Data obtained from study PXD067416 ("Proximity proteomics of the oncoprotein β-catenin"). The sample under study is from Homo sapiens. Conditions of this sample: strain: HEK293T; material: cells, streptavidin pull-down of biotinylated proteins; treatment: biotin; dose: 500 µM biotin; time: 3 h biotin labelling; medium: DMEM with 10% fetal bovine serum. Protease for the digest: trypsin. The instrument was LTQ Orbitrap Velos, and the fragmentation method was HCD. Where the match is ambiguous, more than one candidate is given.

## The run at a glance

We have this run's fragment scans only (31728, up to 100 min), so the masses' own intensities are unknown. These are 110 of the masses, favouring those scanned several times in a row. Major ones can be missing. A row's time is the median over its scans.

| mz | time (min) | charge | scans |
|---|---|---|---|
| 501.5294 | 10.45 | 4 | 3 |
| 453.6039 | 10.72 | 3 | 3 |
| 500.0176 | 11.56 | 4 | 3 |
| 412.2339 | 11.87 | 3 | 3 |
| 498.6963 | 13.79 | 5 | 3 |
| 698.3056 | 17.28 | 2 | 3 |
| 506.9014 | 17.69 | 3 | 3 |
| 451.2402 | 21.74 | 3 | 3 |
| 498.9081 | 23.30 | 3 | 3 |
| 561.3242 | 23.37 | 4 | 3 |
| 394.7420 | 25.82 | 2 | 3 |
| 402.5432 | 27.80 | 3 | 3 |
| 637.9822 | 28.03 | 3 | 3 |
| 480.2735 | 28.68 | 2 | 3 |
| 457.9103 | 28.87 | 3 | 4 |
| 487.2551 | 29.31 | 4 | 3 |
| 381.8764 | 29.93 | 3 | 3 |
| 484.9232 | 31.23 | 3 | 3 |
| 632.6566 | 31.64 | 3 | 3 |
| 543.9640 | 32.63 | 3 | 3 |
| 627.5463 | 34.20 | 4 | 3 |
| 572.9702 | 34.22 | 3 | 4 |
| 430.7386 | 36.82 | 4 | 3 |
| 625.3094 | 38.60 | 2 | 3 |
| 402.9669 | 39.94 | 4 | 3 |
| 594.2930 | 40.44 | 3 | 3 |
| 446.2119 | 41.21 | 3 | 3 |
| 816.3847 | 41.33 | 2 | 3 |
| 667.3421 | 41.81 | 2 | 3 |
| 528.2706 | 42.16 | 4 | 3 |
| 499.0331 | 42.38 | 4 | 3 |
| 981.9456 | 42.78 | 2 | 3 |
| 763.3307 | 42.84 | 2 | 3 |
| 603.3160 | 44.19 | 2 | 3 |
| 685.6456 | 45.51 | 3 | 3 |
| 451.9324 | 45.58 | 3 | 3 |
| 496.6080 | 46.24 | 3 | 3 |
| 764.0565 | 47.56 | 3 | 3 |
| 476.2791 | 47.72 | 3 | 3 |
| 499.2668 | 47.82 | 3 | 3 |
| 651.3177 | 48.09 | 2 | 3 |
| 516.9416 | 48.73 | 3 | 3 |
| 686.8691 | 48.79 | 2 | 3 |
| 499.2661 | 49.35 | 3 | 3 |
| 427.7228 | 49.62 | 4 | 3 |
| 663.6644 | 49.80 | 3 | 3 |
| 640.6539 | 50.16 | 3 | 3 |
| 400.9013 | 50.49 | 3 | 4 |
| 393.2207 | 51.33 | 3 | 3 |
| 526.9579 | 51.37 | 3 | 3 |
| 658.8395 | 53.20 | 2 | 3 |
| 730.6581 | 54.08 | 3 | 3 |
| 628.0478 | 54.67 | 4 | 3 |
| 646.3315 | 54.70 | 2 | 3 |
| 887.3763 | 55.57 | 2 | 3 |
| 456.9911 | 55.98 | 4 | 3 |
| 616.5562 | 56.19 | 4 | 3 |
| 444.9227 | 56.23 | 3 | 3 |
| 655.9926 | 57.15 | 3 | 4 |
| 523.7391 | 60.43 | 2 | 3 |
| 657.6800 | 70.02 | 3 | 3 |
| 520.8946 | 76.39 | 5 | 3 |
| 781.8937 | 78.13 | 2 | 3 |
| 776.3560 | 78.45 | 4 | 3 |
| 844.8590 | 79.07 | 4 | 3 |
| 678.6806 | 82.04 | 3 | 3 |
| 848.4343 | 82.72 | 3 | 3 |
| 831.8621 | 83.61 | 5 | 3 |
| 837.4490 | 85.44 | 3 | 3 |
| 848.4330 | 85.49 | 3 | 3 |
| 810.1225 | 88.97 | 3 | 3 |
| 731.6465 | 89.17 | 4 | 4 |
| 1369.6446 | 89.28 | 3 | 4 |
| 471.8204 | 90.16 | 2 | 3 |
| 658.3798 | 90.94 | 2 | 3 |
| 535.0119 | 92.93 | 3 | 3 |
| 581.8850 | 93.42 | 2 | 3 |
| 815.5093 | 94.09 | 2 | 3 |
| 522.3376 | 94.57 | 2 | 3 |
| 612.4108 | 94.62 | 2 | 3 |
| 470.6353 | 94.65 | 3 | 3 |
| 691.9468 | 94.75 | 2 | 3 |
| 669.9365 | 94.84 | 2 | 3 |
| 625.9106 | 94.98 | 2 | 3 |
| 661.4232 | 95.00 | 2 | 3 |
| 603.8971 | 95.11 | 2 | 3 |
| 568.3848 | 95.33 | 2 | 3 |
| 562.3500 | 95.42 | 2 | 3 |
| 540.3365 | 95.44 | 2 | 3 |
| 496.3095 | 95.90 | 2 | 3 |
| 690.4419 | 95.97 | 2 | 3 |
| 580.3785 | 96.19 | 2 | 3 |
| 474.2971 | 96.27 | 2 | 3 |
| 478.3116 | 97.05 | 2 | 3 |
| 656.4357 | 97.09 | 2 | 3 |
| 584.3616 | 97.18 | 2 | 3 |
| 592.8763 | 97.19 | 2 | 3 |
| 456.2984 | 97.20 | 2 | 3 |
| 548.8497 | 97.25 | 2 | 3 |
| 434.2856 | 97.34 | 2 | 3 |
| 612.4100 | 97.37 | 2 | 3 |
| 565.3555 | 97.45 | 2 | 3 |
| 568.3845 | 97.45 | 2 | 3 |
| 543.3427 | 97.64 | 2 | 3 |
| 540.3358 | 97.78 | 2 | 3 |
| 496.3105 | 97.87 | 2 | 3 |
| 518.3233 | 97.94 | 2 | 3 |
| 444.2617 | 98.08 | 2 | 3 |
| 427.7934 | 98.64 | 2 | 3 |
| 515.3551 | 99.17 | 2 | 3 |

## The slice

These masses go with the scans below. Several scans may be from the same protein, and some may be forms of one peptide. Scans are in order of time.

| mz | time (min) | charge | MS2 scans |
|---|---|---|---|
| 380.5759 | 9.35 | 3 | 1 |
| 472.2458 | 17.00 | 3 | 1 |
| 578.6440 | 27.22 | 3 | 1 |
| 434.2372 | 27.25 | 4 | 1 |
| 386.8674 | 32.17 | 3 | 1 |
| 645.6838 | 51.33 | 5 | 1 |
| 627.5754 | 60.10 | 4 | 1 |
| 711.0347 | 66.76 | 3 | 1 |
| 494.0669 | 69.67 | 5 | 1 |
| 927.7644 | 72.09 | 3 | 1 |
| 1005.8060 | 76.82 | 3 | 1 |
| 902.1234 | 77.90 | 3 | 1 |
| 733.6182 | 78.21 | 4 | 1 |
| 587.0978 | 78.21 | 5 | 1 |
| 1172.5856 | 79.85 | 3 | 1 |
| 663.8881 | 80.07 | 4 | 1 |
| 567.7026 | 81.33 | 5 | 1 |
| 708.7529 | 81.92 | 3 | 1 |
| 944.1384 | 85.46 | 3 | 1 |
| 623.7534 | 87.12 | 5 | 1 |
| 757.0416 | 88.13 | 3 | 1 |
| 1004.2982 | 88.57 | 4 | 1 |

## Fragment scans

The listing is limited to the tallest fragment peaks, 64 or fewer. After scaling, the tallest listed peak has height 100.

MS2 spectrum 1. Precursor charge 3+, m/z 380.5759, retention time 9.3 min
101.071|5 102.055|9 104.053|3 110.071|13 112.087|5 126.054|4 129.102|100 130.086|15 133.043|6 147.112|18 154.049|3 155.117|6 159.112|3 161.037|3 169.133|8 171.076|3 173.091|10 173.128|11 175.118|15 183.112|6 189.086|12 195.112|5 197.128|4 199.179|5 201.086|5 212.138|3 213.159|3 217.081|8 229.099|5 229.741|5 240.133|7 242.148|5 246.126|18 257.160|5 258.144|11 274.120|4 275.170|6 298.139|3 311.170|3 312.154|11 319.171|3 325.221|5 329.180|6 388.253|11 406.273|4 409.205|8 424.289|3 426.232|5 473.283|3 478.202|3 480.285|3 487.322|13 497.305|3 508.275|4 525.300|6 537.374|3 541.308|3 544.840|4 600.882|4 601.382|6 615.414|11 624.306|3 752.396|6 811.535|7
Annotated peaks: y1 (147.112); y2 (275.170); y3 (388.253); y4 (487.322); y5 (615.414); y7 (811.535); y7^2+ (406.273); b3 (329.180); b4 (426.232); b5 (525.300); b9^2+ (497.305); y1-H2O (129.102); y1-NH3 (130.086); y2-H2O (257.160); y2-NH3 (258.144); b2-NH3 (183.112); b3-H2O (311.170); b3-NH3 (312.154); b4-NH3 (409.205); b5-NH3 (508.275); internal-AEP (298.139); internal-PVK (325.221); internal-PVKV (424.289); internal-PVKVL (537.374); Q immonium (101.071); E immonium (102.055)
Shortlist:
* KAEPVKVLQK (99%)

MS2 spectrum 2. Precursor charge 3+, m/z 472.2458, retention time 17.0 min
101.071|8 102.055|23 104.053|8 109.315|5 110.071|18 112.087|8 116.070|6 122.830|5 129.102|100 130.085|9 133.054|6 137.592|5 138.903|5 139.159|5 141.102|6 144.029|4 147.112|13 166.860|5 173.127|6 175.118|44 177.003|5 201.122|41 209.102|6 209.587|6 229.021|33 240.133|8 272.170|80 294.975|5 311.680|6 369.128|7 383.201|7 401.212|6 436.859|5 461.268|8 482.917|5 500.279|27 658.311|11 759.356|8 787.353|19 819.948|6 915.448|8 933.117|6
Annotated peaks: y1 (175.118); y2 (272.170); y3 (401.212); y4 (500.279); b6 (658.311); b7 (787.353); b8 (915.448); y3-H2O (383.201); a2 (201.122); a7 (759.356); E immonium (102.055); R-NH3 immonium (112.087)
Shortlist:
* DLDRASEKVEPR (99%)

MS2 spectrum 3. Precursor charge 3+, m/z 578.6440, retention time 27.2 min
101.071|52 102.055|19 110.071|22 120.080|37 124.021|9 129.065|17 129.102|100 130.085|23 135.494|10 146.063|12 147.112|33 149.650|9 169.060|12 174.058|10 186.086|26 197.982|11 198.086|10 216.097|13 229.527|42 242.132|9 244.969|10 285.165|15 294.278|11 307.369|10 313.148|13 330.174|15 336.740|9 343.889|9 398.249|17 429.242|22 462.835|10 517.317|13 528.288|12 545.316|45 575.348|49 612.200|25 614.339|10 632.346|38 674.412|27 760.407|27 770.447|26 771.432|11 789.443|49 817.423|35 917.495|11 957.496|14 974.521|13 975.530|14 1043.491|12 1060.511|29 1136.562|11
Annotated peaks: y1 (147.112); y5 (575.348); y6 (674.412); y7 (789.443); y8 (917.495); y9 (974.521); b2 (285.165); b3 (398.249); b4 (545.316); b5 (632.346); b6 (760.407); b7 (817.423); b9 (1060.511); y1-H2O (129.102); y1-NH3 (130.085); y7-H2O (771.432); y9-NH3 (957.496); b4-NH3 (528.288); b5-H2O (614.339); b9-NH3 (1043.491); a1 (101.071); a4 (517.317); internal-QG (186.086); internal-SQ-H2O (198.086); internal-SQ (216.097); internal-SNK (330.174); internal-VSNK (429.242); F immonium (120.080); y9 isotope (975.530)
Shortlist:
* QRLFSQGQDVSNKVK (99%)

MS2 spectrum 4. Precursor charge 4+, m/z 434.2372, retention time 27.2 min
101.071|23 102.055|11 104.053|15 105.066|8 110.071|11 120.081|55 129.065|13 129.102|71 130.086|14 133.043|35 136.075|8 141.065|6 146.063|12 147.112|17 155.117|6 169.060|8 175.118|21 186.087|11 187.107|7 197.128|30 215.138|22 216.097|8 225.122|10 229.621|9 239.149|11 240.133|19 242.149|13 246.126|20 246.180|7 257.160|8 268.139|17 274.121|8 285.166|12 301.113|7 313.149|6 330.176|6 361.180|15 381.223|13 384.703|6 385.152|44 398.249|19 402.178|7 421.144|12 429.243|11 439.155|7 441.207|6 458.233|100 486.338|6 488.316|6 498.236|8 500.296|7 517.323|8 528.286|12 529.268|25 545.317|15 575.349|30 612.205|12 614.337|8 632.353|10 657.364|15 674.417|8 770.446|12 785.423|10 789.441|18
Same neutral mass as scan 3, at another charge and at about the same time. Shared peaks include scan 3's b2, b3, b4, b5, y1, y5, y6 and y7.
Annotated peaks: y1 (147.112); y2 (246.180); y4 (488.316); y5 (575.349); y6 (674.417); y7 (789.441); b2 (285.166); b3 (398.249); b4 (545.317); b5 (632.353); y1-H2O (129.102); y1-NH3 (130.086); b2-NH3 (268.139); b3-NH3 (381.223); b4-NH3 (528.286); b5-H2O (614.337); a1 (101.071); a4 (517.323); internal-GQD (301.113); internal-SNK (330.176); internal-VSNK (429.243); F immonium (120.081)
Shortlist:
* QRLFSQGQDVSNKVK (99%)

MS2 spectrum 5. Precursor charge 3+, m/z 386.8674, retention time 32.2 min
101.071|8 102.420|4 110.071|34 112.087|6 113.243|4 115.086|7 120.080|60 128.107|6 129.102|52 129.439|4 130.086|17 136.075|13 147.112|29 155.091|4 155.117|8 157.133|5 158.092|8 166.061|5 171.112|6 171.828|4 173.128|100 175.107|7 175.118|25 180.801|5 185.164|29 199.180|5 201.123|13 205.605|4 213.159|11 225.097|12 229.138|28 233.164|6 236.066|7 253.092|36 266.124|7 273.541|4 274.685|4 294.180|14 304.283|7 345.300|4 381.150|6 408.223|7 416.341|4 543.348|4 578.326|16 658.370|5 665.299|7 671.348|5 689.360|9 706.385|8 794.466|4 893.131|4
Annotated peaks: y1 (147.112); y2 (294.180); y3 (408.223); y5 (578.326); y6 (706.385); b2 (201.123); y1-H2O (129.102); y1-NH3 (130.086); y6-NH3 (689.360); a2 (173.128); internal-GI (171.112); internal-DH-CO (225.097); internal-DH (253.092); internal-HQ (266.124); internal-DHQ (381.150); Q immonium (101.071); H immonium (110.071); F immonium (120.080)
Shortlist:
* SLDHQGINFK (90%)

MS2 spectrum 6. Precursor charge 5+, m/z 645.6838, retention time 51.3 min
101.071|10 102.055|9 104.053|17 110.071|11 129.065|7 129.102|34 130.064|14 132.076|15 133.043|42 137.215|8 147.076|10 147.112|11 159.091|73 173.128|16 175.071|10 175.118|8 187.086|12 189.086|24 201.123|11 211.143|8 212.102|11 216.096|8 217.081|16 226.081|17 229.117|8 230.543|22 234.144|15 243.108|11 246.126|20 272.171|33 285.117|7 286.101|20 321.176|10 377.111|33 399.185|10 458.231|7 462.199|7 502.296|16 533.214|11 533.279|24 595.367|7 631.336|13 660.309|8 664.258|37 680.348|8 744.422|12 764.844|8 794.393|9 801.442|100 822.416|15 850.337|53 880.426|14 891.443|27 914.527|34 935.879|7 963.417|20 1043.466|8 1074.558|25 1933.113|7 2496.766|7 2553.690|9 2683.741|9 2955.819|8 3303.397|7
Annotated peaks: y1 (147.112); y2 (234.144); y3 (321.176); y4 (458.231); y7 (822.416); y14^2+ (764.844); b5 (533.214); b6 (664.258); b7 (850.337); b8 (963.417); y1-H2O (129.102); Q immonium (101.071); E immonium (102.055); M immonium (104.053); H immonium (110.071); W immonium (159.091)
Shortlist:
* KSDSDMWINQSSSLDSSTSSQEHLNHSSK picked at isotope +2 (45%)
* KSDSDMWIN(deam)QSSSLDSSTSSQEHLNHSSK picked at isotope +1 (30%)
* KSDSDMWINQ(deam)SSSLDSSTSSQEHLNHSSK picked at isotope +1 (10%)
Either deamidation, or the instrument picked a heavier isotope.

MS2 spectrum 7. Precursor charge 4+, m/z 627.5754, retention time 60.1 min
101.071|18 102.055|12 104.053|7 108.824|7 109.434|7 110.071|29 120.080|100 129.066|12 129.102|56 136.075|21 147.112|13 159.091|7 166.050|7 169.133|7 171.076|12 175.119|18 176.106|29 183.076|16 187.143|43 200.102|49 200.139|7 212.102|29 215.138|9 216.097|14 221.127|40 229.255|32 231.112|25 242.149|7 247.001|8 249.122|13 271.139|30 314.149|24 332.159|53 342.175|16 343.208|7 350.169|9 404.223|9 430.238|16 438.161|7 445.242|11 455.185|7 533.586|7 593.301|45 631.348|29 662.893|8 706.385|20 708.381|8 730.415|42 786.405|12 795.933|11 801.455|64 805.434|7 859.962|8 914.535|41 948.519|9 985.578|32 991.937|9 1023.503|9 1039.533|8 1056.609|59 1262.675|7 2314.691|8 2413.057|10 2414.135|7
Annotated peaks: y1 (175.119); y3 (343.208); y4 (430.238); y5 (593.301); y6 (706.385); y8 (948.519); y11 (1262.675); y14^2+ (795.933); b2 (249.122); b3 (350.169); b18^2+ (1039.533); b2-H2O (231.112); b3-H2O (332.159); b4-H2O (445.242); a2 (221.127); internal-PNQD (455.185); Q immonium (101.071); E immonium (102.055); F immonium (120.080); Y immonium (136.075)
Shortlist:
* FTTIPNQDSQLGKENKLYSPAR (90%)

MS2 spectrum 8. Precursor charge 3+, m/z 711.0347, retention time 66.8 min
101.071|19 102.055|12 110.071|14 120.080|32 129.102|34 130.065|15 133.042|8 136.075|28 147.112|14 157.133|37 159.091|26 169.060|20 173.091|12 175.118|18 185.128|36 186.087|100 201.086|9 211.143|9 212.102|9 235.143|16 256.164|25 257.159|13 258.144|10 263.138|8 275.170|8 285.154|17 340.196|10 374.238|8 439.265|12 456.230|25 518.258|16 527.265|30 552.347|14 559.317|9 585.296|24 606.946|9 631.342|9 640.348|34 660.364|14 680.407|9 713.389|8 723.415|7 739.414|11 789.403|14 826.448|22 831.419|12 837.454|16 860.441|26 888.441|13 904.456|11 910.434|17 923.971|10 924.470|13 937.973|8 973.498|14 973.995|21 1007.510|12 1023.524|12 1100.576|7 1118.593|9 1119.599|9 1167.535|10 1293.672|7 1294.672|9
Annotated peaks: y1 (175.118); y4 (456.230); y5 (527.265); y6 (640.348); y7 (739.414); y8 (826.448); y12 (1293.672); y15^2+ (831.419); y16^2+ (888.441); y17^2+ (937.973); y18^2+ (973.498); b2 (185.128); b3 (256.164); b8 (837.454); b11 (1118.593); b11-H2O (1100.576); a2 (157.133); internal-AVN (285.154); H immonium (110.071); W immonium (159.091); y18^2+ isotope (973.995); b11 isotope (1119.599); y12 isotope (1294.672)
Shortlist:
* ALAVNPRDPPSWSVLAGHSR picked at isotope +1 (40%)

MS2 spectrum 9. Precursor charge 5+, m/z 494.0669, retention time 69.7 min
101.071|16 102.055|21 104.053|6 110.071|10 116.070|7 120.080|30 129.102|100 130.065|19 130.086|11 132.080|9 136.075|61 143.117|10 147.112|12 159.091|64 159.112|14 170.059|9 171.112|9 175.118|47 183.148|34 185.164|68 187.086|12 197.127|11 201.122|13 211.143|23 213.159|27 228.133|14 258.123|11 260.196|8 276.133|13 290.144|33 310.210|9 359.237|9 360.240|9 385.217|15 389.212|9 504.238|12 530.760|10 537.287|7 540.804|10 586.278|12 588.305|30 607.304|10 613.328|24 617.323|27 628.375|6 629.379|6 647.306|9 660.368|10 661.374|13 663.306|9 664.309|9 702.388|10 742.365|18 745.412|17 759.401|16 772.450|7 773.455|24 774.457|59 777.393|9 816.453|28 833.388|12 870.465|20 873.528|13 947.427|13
Annotated peaks: y1 (175.118); y2 (290.144); y5 (647.306); y6 (833.388); y7 (947.427); y8^2+ (530.760); b3 (385.217); b5 (613.328); b6 (742.365); b7 (870.465); b9^2+ (540.804); y9-NH3^2+ (586.278); p^4+ (617.323); internal-PLV (310.210); Q immonium (101.071); E immonium (102.055); W immonium (159.091)
Shortlist:
* RLDIDEKPLVVQLNWNKDDR (99%)

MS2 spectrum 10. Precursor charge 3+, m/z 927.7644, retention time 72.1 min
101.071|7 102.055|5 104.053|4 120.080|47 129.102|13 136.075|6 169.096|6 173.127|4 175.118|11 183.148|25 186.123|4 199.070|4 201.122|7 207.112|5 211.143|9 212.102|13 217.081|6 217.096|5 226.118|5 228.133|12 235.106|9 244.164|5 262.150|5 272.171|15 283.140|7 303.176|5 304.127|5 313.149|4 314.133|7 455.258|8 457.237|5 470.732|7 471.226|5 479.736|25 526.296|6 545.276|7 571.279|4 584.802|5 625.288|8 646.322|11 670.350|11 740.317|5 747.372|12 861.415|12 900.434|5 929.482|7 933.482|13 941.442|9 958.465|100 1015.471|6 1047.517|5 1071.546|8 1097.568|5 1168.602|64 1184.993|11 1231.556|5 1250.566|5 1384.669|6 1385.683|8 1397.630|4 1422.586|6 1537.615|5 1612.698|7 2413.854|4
Annotated peaks: y1 (175.118); y2 (303.176); y4 (545.276); y5 (646.322); y6 (747.372); y7 (861.415); y8 (958.465); y8^2+ (479.736); y9 (1071.546); y10 (1168.602); y10^2+ (584.802); y12 (1384.669); b4 (457.237); b5 (571.279); b6 (670.350); b8 (900.434); b9 (1015.471); b11^2+ (625.288); b14 (1612.698); y8-NH3 (941.442); y8-H2O^2+ (470.732); y8-NH3^2+ (471.226); b2-NH3 (226.118); b11-H2O (1231.556); internal-VT-CO (173.127); internal-PL-CO (183.148); internal-SE-H2O (199.070); internal-VT (201.122); internal-FS-CO (207.112); internal-PL (211.143); internal-PN (212.102); internal-SE (217.081); internal-FS-H2O (217.096); internal-FS (235.106); internal-PNT (313.149); internal-SEP (314.133); Q immonium (101.071); E immonium (102.055); F immonium (120.080); y12 isotope (1385.683)
Shortlist:
* NKDVNVTEDFSFSEPLPNTTNQQR picked at isotope +1 (90%)

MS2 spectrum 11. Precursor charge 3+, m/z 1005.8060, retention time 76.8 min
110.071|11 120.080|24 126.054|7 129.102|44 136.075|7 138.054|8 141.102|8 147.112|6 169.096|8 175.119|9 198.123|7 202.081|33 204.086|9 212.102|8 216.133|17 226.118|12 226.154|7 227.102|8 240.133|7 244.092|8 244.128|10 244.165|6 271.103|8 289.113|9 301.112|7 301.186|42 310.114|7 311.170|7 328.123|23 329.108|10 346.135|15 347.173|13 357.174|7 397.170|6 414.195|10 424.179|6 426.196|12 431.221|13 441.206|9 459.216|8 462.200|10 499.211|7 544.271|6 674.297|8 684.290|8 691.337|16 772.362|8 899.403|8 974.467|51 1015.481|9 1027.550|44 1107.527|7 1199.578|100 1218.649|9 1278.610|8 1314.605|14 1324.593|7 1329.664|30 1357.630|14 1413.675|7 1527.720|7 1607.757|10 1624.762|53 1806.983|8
Annotated peaks: y1 (147.112); y2 (244.165); y3 (301.186); y5 (544.271); y6 (691.337); y8 (974.467); y10 (1199.578); y11 (1314.605); y12 (1413.675); y13 (1527.720); y14 (1624.762); y20^2+ (1107.527); y24^2+ (1278.610); b2 (202.081); b3 (289.113); b4 (346.135); b5 (459.216); b26^2+ (1357.630); y1-H2O (129.102); y2-H2O (226.154); b3-H2O (271.103); b4-H2O (328.123); b4-NH3 (329.108); b5-H2O (441.206); b6-NH3 (499.211); b8-H2O (684.290); a5 (431.221); internal-PQ-CO (198.123); internal-PN (212.102); internal-SK (216.133); internal-PQ (226.118); internal-QD (244.092); internal-VSG (244.128); internal-QDG (301.112); internal-PNV (311.170); internal-MSK (347.173); internal-LGGE (357.174); internal-PNVD (426.196); internal-PWFQD (674.297); F immonium (120.080)
Shortlist:
* SNSGLGGEVSGVMSKPNVDPQPWFQDGPK picked at isotope +1 (90%)

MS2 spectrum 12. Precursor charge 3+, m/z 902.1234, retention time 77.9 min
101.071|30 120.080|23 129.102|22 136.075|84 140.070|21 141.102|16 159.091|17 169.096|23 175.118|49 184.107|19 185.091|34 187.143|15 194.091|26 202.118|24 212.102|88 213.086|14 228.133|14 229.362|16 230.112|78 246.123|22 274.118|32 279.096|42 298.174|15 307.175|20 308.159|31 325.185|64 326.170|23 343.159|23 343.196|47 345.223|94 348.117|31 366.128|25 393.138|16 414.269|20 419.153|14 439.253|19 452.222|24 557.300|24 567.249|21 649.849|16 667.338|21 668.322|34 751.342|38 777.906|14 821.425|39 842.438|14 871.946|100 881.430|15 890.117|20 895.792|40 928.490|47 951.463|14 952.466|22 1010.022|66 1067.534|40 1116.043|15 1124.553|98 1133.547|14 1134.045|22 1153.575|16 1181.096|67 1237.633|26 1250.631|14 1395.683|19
Annotated peaks: y1 (175.118); y3 (345.223); y5 (557.300); y11^2+ (649.849); y13^2+ (777.906); y14^2+ (821.425); y15^2+ (871.946); y16^2+ (928.490); y17^2+ (1010.022); y18^2+ (1067.534); y19^2+ (1124.553); y20^2+ (1181.096); y21^2+ (1237.633); b2 (230.112); b3 (343.196); y19-NH3^2+ (1116.043); b2-H2O (212.102); b2-NH3 (213.086); b3-H2O (325.185); b3-NH3 (326.170); b4-NH3 (439.253); b6-H2O (667.338); b6-NH3 (668.322); a1 (101.071); a2 (202.118); p-H2O^3+ (895.792); internal-LN (228.133); internal-DY (279.096); internal-LND (343.159); internal-NDY (393.138); Y immonium (136.075)
Shortlist:
* QTILNDYITSQQMQVNLRPDVAR picked at isotope +1 (40%)

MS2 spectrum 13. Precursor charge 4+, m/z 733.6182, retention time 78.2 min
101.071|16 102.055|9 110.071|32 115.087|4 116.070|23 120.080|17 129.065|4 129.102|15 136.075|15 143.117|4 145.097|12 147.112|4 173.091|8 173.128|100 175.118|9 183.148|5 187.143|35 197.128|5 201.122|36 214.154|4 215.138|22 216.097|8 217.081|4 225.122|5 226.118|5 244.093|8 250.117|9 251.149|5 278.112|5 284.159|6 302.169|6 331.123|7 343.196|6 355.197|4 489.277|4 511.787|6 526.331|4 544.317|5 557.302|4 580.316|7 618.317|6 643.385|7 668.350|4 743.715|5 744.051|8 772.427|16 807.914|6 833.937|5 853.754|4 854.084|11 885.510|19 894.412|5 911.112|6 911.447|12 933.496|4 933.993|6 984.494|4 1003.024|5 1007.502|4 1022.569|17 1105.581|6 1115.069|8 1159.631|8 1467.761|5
Annotated peaks: y1 (175.118); y4 (544.317); y5 (643.385); y6 (772.427); y7 (885.510); y8 (1022.569); y8^2+ (511.787); y9 (1159.631); y9^2+ (580.316); y15^2+ (933.496); y16^3+ (668.350); y18^2+ (1115.069); y18^3+ (743.715); y21^3+ (853.754); y23^3+ (911.112); b2 (201.122); b3 (302.169); b3-H2O (284.159); b4-H2O (355.197); a2 (173.128); internal-TA-CO (145.097); internal-TA (173.091); internal-LT-CO (187.143); internal-LT-H2O (197.128); internal-LT (215.138); internal-SQ (216.097); internal-QD (244.093); internal-IH (251.149); internal-SQD (331.123); Q immonium (101.071); E immonium (102.055); H immonium (110.071); Y immonium (136.075); y18^3+ isotope (744.051); y21^3+ isotope (854.084); y23^3+ isotope (911.447); y15^2+ isotope (933.993)
Shortlist:
* SLTASQDPEHSLTEYIHHLEVIQQR (99%)

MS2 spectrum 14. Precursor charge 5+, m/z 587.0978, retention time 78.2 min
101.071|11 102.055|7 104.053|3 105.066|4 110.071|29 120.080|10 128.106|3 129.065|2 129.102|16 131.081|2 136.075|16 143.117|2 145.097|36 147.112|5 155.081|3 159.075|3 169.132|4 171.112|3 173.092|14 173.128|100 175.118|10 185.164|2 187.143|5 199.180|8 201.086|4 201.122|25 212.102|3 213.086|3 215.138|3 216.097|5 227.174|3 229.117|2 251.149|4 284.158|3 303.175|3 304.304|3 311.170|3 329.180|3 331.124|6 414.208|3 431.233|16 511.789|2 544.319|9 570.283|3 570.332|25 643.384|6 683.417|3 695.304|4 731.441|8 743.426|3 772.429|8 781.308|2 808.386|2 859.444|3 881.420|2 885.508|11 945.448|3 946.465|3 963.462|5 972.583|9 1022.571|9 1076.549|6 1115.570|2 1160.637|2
The same neutral mass as scan 13, at another charge and at about the same time. Shared peaks include scan 13's b2, y1, y4, y5, y6, y7, y8 and y8^2+.
Annotated peaks: y1 (175.118); y2 (303.175); y3 (431.233); y4 (544.319); y5 (643.384); y6 (772.429); y7 (885.508); y8 (1022.571); y8^2+ (511.789); b2 (201.122); y3-NH3 (414.208); b3-H2O (284.158); b6-H2O (570.283); a2 (173.128); internal-AS-CO (131.081); internal-TA-CO (145.097); internal-TA-H2O (155.081); internal-AS (159.075); internal-TA (173.092); internal-LT-CO (187.143); internal-DP (213.086); internal-LT (215.138); internal-SQ (216.097); internal-EV (229.117); internal-IH (251.149); internal-SQD (331.124); Q immonium (101.071); E immonium (102.055); H immonium (110.071); Y immonium (136.075)
Shortlist:
* SLTASQDPEHSLTEYIHHLEVIQQR (90%)

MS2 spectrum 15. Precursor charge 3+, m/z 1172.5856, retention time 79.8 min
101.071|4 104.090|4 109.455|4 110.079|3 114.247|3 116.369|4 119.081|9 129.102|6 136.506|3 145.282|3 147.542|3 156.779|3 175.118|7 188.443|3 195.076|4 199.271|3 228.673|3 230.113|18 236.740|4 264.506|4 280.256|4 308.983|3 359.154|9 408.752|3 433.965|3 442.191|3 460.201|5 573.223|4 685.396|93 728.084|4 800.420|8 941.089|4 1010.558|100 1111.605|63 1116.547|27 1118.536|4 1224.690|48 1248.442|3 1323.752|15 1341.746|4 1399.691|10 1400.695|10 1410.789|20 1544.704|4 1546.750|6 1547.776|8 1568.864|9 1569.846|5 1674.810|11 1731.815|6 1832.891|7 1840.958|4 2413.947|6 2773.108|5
Annotated peaks: y1 (175.118); y6 (685.396); y7 (800.420); y9 (1010.558); y10 (1111.605); y11 (1224.690); y12 (1323.752); y13 (1410.789); y15 (1568.864); y18 (1840.958); b2 (230.113); b3 (359.154); b4 (460.201); b9 (1116.547); b12 (1399.691); b13 (1546.750); b14 (1674.810); b16 (1832.891); b4-H2O (442.191); b5-H2O (573.223); Q immonium (101.071); b12 isotope (1400.695); b13 isotope (1547.776); y15 isotope (1569.846)
Shortlist:
* TQETMLQQRPSVFQGTNGTSVITPLDPTAQLR picked at isotope +1 (60%)
* TQETMLQQRPSVFQGTN(deam)GTSVITPLDPTAQLR (30%)

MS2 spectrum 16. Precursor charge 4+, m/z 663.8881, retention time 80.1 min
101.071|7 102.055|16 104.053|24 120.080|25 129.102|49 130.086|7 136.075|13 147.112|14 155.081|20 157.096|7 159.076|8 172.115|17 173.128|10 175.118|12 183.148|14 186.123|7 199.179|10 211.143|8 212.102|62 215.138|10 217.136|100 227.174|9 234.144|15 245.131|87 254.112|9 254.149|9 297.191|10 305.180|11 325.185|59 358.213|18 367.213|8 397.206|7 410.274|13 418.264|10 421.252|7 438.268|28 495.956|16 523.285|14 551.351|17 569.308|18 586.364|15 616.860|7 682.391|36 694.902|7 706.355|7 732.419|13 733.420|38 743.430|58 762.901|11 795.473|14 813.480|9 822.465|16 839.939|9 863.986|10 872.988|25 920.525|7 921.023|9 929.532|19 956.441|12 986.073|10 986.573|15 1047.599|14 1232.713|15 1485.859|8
Annotated peaks: y1 (147.112); y2 (234.144); y3 (305.180); y4 (418.264); y7 (732.419); y10 (1047.599); y12 (1232.713); y12^2+ (616.860); y14^2+ (694.902); y15 (1485.859); y15^2+ (743.430); y15^3+ (495.956); y17^2+ (822.465); y18^2+ (872.988); y19^2+ (929.532); y20^2+ (986.073); y22^3+ (733.420); b2 (245.131); b3 (358.213); b5 (569.308); b6 (682.391); b7 (795.473); y1-H2O (129.102); y1-NH3 (130.086); y18-H2O^2+ (863.986); y19-H2O^2+ (920.525); y19-NH3^2+ (921.023); a2 (217.136); internal-PG (155.081); internal-GV (157.096); internal-TG (159.076); internal-LP-CO (183.148); internal-GK (186.123); internal-LL-CO (199.179); internal-LP (211.143); internal-PN (212.102); internal-LT (215.138); internal-LL (227.174); internal-PGV (254.149); internal-LPN (325.185); internal-LLPN (438.268); internal-PNILL (551.351); E immonium (102.055); M immonium (104.053); y20^2+ isotope (986.573)
Shortlist:
* MLLPNILLTGTPGVGKTTLGKELASK (99%)

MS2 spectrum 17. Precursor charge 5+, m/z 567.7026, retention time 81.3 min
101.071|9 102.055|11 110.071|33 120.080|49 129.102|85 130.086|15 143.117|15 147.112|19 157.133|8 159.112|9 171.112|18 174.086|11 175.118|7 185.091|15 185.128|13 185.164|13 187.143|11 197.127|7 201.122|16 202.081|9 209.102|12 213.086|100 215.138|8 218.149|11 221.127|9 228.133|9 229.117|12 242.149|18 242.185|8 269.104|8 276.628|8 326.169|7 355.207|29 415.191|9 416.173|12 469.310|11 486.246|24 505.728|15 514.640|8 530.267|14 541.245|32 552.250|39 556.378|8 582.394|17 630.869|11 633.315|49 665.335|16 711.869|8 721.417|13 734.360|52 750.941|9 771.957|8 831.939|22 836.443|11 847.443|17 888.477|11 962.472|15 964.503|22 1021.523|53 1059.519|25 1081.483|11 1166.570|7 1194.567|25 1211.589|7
Annotated peaks: y1 (147.112); y2 (218.149); y3 (355.207); y4 (486.246); y5 (633.315); y6 (734.360); y7 (847.443); y8 (962.472); y9 (1059.519); y9^2+ (530.267); b3 (415.191); b4 (552.250); b4^2+ (276.628); b5 (665.335); b8^2+ (505.728); b9 (1081.483); b9^2+ (541.245); b10 (1194.567); b15^2+ (831.939); b16^2+ (888.477); y1-H2O (129.102); y1-NH3 (130.086); y2-NH3 (201.122); a10 (1166.570); internal-GL-CO (143.117); internal-AI-CO (157.133); internal-GL (171.112); internal-PD-CO (185.091); internal-AI (185.128); internal-LT-CO (187.143); internal-LT-H2O (197.127); internal-HA (209.102); internal-PD (213.086); internal-LT (215.138); internal-DL (229.117); internal-IAG (242.149); internal-IK (242.185); internal-MH (269.104); internal-LPD (326.169); internal-FMH (416.173); E immonium (102.055); H immonium (110.071); F immonium (120.080)
Shortlist:
* REEHLSEEAIKVIAGLPDLTFMHAK (99%)

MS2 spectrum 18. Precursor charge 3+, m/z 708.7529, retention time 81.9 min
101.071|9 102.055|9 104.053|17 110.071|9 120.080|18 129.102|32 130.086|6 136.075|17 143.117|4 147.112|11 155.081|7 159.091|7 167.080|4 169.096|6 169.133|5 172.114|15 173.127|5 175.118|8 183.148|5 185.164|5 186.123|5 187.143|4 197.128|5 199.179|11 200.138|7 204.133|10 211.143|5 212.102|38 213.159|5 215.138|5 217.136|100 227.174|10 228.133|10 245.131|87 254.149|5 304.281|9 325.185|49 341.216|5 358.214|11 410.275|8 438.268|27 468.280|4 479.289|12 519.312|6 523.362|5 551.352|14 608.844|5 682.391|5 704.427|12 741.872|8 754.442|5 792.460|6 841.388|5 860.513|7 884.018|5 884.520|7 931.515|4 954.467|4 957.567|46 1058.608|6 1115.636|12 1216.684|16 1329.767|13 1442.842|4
Compared with scan 16, this peptide measures about 528.29 Da lighter. The peaks in common include that scan's b2, b3, b6 and y1. Shifted by that mass, divided by the ion's charge: scan 16's y7 to 204.133 (y2 here), y10 to 519.312 (y5 here), y12 to 704.427 (y7 here), y15 to 957.567 (y10 here), y15^2+ to 479.289 (y10^2+ here).
Annotated peaks: y1 (147.112); y2 (204.133); y5 (519.312); y7 (704.427); y9 (860.513); y10 (957.567); y10^2+ (479.289); y11 (1058.608); y12 (1115.636); y13 (1216.684); y13^2+ (608.844); y14 (1329.767); y15 (1442.842); y18^2+ (884.018); b2 (245.131); b3 (358.214); b6 (682.391); y1-H2O (129.102); y1-NH3 (130.086); y2-H2O (186.123); a2 (217.136); internal-PG (155.081); internal-LP-CO (183.148); internal-LT-CO (187.143); internal-LT-H2O (197.128); internal-LL-CO (199.179); internal-NI-CO (200.138); internal-LP (211.143); internal-PN (212.102); internal-LT (215.138); internal-LL (227.174); internal-NI (228.133); internal-PGV (254.149); internal-LPN (325.185); internal-NIL (341.216); internal-LLPN (438.268); internal-PNILL (551.352); M immonium (104.053); y18^2+ isotope (884.520)
Shortlist:
* MLLPNILLTGTPGVGKTTLGK (99%)

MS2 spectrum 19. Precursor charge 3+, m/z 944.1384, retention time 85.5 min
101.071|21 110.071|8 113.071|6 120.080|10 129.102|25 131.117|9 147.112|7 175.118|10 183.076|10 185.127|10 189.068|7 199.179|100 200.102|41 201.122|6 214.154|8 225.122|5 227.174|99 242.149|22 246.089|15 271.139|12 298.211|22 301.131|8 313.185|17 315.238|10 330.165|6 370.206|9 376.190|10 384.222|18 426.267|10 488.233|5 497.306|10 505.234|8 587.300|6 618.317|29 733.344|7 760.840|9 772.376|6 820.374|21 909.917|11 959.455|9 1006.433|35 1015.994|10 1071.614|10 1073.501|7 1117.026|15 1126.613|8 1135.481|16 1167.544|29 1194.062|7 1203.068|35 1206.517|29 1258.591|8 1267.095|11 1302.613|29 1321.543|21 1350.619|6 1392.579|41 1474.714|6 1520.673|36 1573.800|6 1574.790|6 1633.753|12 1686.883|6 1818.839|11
Annotated peaks: y1 (175.118); y3 (376.190); y4 (505.234); y5 (618.317); y6 (733.344); y7 (820.374); y9 (1006.433); y10 (1135.481); y11 (1206.517); y12 (1321.543); y13 (1392.579); y14 (1520.673); y14^2+ (760.840); y15 (1633.753); y17 (1818.839); y17^2+ (909.917); y18^2+ (959.455); y19^2+ (1015.994); y20^2+ (1073.501); y21^2+ (1117.026); y22^2+ (1167.544); y23^2+ (1203.068); y24^2+ (1267.095); y25^2+ (1302.613); b2 (227.174); b3 (298.211); b4 (426.267); b5 (497.306); b11 (1126.613); y23-H2O^2+ (1194.062); y24-NH3^2+ (1258.591); a2 (199.179); internal-LA (185.127); internal-AQ (200.102); internal-AQA (271.139); internal-LAQ (313.185); internal-LAQA (384.222); Q immonium (101.071)
Shortlist:
* ILAQATSDLVNAIKADAEGESDLENSR (99%)

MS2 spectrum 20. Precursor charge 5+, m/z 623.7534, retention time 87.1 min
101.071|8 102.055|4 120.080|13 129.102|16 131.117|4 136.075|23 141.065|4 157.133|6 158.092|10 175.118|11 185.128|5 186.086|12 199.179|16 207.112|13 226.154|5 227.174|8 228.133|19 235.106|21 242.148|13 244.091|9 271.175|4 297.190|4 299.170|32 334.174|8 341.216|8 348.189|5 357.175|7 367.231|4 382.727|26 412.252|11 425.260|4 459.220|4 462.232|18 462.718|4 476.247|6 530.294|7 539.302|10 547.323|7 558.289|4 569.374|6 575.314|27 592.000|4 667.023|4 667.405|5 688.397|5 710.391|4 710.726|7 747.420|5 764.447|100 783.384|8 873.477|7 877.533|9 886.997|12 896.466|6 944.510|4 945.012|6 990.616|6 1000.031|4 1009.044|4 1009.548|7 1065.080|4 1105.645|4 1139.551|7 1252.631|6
Annotated peaks: y1 (175.118); y3 (425.260); y4 (539.302); y6 (764.447); y6^2+ (382.727); y7 (877.533); y8 (990.616); y9 (1105.645); y15^2+ (886.997); y16^2+ (944.510); y18^2+ (1065.080); y18^3+ (710.391); b2 (235.106); b3 (334.174); b4 (462.232); b5 (575.314); b6 (688.397); b8 (873.477); y1-NH3 (158.092); y2-NH3 (271.175); y6-NH3 (747.420); y17-NH3^2+ (1000.031); b5-NH3 (558.289); a2 (207.112); a5 (547.323); internal-AL-CO (157.133); internal-AL (185.128); internal-NA (186.086); internal-LI-CO (199.179); internal-PK (226.154); internal-LI (227.174); internal-VQ (228.133); internal-QL (242.148); internal-QD (244.091); internal-PAK (297.190); internal-AVQ (299.170); internal-VQL (341.216); internal-IQD (357.175); internal-AVQL (412.252); Q immonium (101.071); E immonium (102.055); Y immonium (136.075); y18^3+ isotope (710.726); y16^2+ isotope (945.012)
Shortlist:
* YAVQLINALIQDPAKELEDLIPKNHIR (99%)

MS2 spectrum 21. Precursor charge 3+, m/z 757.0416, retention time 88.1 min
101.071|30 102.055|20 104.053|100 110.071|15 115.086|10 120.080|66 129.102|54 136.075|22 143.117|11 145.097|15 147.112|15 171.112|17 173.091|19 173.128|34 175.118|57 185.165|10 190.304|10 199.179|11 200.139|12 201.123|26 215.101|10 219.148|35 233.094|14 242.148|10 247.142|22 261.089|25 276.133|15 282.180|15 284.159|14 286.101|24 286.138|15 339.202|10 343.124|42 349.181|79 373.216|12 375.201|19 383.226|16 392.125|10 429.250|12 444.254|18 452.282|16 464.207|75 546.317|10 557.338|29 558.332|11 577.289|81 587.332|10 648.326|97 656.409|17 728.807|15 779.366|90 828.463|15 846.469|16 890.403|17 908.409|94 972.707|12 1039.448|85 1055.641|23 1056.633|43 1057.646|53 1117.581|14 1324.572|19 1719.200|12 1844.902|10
Annotated peaks: y1 (175.118); y3 (349.181); y4 (464.207); y5 (577.289); y6 (648.326); y7 (779.366); y8 (908.409); y9 (1039.448); y12 (1324.572); b2 (247.142); b3 (375.201); b8 (846.469); b11 (1117.581); y8-H2O (890.403); b8-H2O (828.463); a2 (219.148); internal-AV-CO (143.117); internal-AV (171.112); internal-SL-CO (173.128); internal-SL (201.123); internal-VD (215.101); internal-ME-CO (233.094); internal-ME (261.089); internal-FQ (276.133); internal-AVD (286.138); internal-MEM (392.125); Q immonium (101.071); E immonium (102.055); M immonium (104.053); F immonium (120.080)
Shortlist:
* VFQSLSLAVDGLMEMALDSSR (99%)

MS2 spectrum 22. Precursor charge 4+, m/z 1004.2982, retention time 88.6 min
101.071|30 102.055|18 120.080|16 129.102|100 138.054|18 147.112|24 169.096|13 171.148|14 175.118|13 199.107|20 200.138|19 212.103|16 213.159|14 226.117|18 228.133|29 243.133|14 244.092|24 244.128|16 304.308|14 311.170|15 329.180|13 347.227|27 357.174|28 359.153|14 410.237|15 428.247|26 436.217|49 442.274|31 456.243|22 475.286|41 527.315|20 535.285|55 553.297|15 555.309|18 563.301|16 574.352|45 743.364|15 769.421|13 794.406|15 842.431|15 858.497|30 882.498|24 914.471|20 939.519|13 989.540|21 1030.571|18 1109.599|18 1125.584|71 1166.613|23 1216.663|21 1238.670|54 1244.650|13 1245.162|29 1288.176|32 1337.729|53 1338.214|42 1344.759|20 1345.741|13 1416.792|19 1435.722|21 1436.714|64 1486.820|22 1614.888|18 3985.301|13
Annotated peaks: y1 (147.112); y3 (347.227); y4 (475.286); y5 (574.352); y8 (858.497); y9 (989.540); y11 (1216.663); y12 (1344.759); y14 (1486.820); y15 (1614.888); y22^2+ (1166.613); y24^2+ (1244.650); y25^2+ (1288.176); b4 (428.247); b5 (527.315); b7 (769.421); b8 (882.498); b9 (939.519); b11 (1125.584); b11^2+ (563.301); b12 (1238.670); b13 (1337.729); y1-H2O (129.102); b4-H2O (410.237); internal-VSG-H2O (226.117); internal-LGG (228.133); internal-GGE (244.092); internal-VSG (244.128); internal-KAE-H2O (311.170); internal-KAE (329.180); internal-EVQ (357.174); internal-SGVD (359.153); Q immonium (101.071); E immonium (102.055); y24^2+ isotope (1245.162); y12 isotope (1345.741)
Shortlist:
* VKAEVQNLGGELVVSGVDSAMSLIQAAKNLMNAVVQTVK picked at isotope +3 (98%)

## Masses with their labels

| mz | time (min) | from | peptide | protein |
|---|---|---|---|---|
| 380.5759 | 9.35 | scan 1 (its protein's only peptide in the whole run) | KAEPVKVLQK | POLD3 (rests on one peptide) |
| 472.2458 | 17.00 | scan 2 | DLDRASEKVEPR | NCOR1 |
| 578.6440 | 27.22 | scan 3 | QRLFSQGQDVSNKVK | AFDN |
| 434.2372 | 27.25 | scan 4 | QRLFSQGQDVSNKVK | AFDN |
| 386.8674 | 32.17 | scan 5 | SLDHQGINFK | - |
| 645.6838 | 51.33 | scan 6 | KSDSDMWINQSSSLDSSTSSQEHLNHSSK picked at isotope +2 (uncertain) | AFDN |
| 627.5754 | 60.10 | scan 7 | FTTIPNQDSQLGKENKLYSPAR | DEPDC7 |
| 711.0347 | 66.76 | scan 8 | ALAVNPRDPPSWSVLAGHSR picked at isotope +1 (only a guess) | TLN1, if the peptide is right |
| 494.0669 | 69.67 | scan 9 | RLDIDEKPLVVQLNWNKDDR | AFDN |
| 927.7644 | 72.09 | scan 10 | NKDVNVTEDFSFSEPLPNTTNQQR picked at isotope +1 | BLM |
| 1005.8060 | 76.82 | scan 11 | SNSGLGGEVSGVMSKPNVDPQPWFQDGPK picked at isotope +1 | LIMD1 |
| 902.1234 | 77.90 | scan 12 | QTILNDYITSQQMQVNLRPDVAR picked at isotope +1 (only a guess) | NCOR1, if the peptide is right |
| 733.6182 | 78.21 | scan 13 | SLTASQDPEHSLTEYIHHLEVIQQR | PCNT |
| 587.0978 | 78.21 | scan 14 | SLTASQDPEHSLTEYIHHLEVIQQR | PCNT |
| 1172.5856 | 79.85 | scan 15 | TQETMLQQRPSVFQGTNGTSVITPLDPTAQLR picked at isotope +1 (modification uncertain) | NCOR1 |
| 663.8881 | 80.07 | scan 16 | MLLPNILLTGTPGVGKTTLGKELASK | AK6 |
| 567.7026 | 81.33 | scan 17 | REEHLSEEAIKVIAGLPDLTFMHAK | AFTPH |
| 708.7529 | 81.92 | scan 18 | MLLPNILLTGTPGVGKTTLGK | AK6 |
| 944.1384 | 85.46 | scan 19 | ILAQATSDLVNAIKADAEGESDLENSR | TLN1 |
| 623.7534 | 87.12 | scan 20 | YAVQLINALIQDPAKELEDLIPKNHIR | ANKHD1 |
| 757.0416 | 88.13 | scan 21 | VFQSLSLAVDGLMEMALDSSR | PCNT |
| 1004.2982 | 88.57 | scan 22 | VKAEVQNLGGELVVSGVDSAMSLIQAAKNLMNAVVQTVK picked at isotope +3 | CTNNA1 |

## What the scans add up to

- Scans 2 and 15: 2 peptides of Nuclear receptor corepressor 1 (NCOR1, O75376). These scans cover residues 845-856 and 1763-1794 of its 2440 residues. Scan 12 may belong here too.
- Scans 3, 4, 6 and 9: 3 peptides of Afadin (AFDN, P55196). These scans cover residues 103-122, 1299-1327 and 1795-1809 of its 1824 residues.
- Scans 13, 14 and 21: 2 peptides of Pericentrin (PCNT, O95613). These scans cover residues 1259-1279 and 3292-3316 of its 3336 residues.
- Scans 16 and 18: 2 peptides of Adenylate kinase isoenzyme 6 (AK6, Q9Y3D8). These scans cover residues 1-26 of its 172 residues.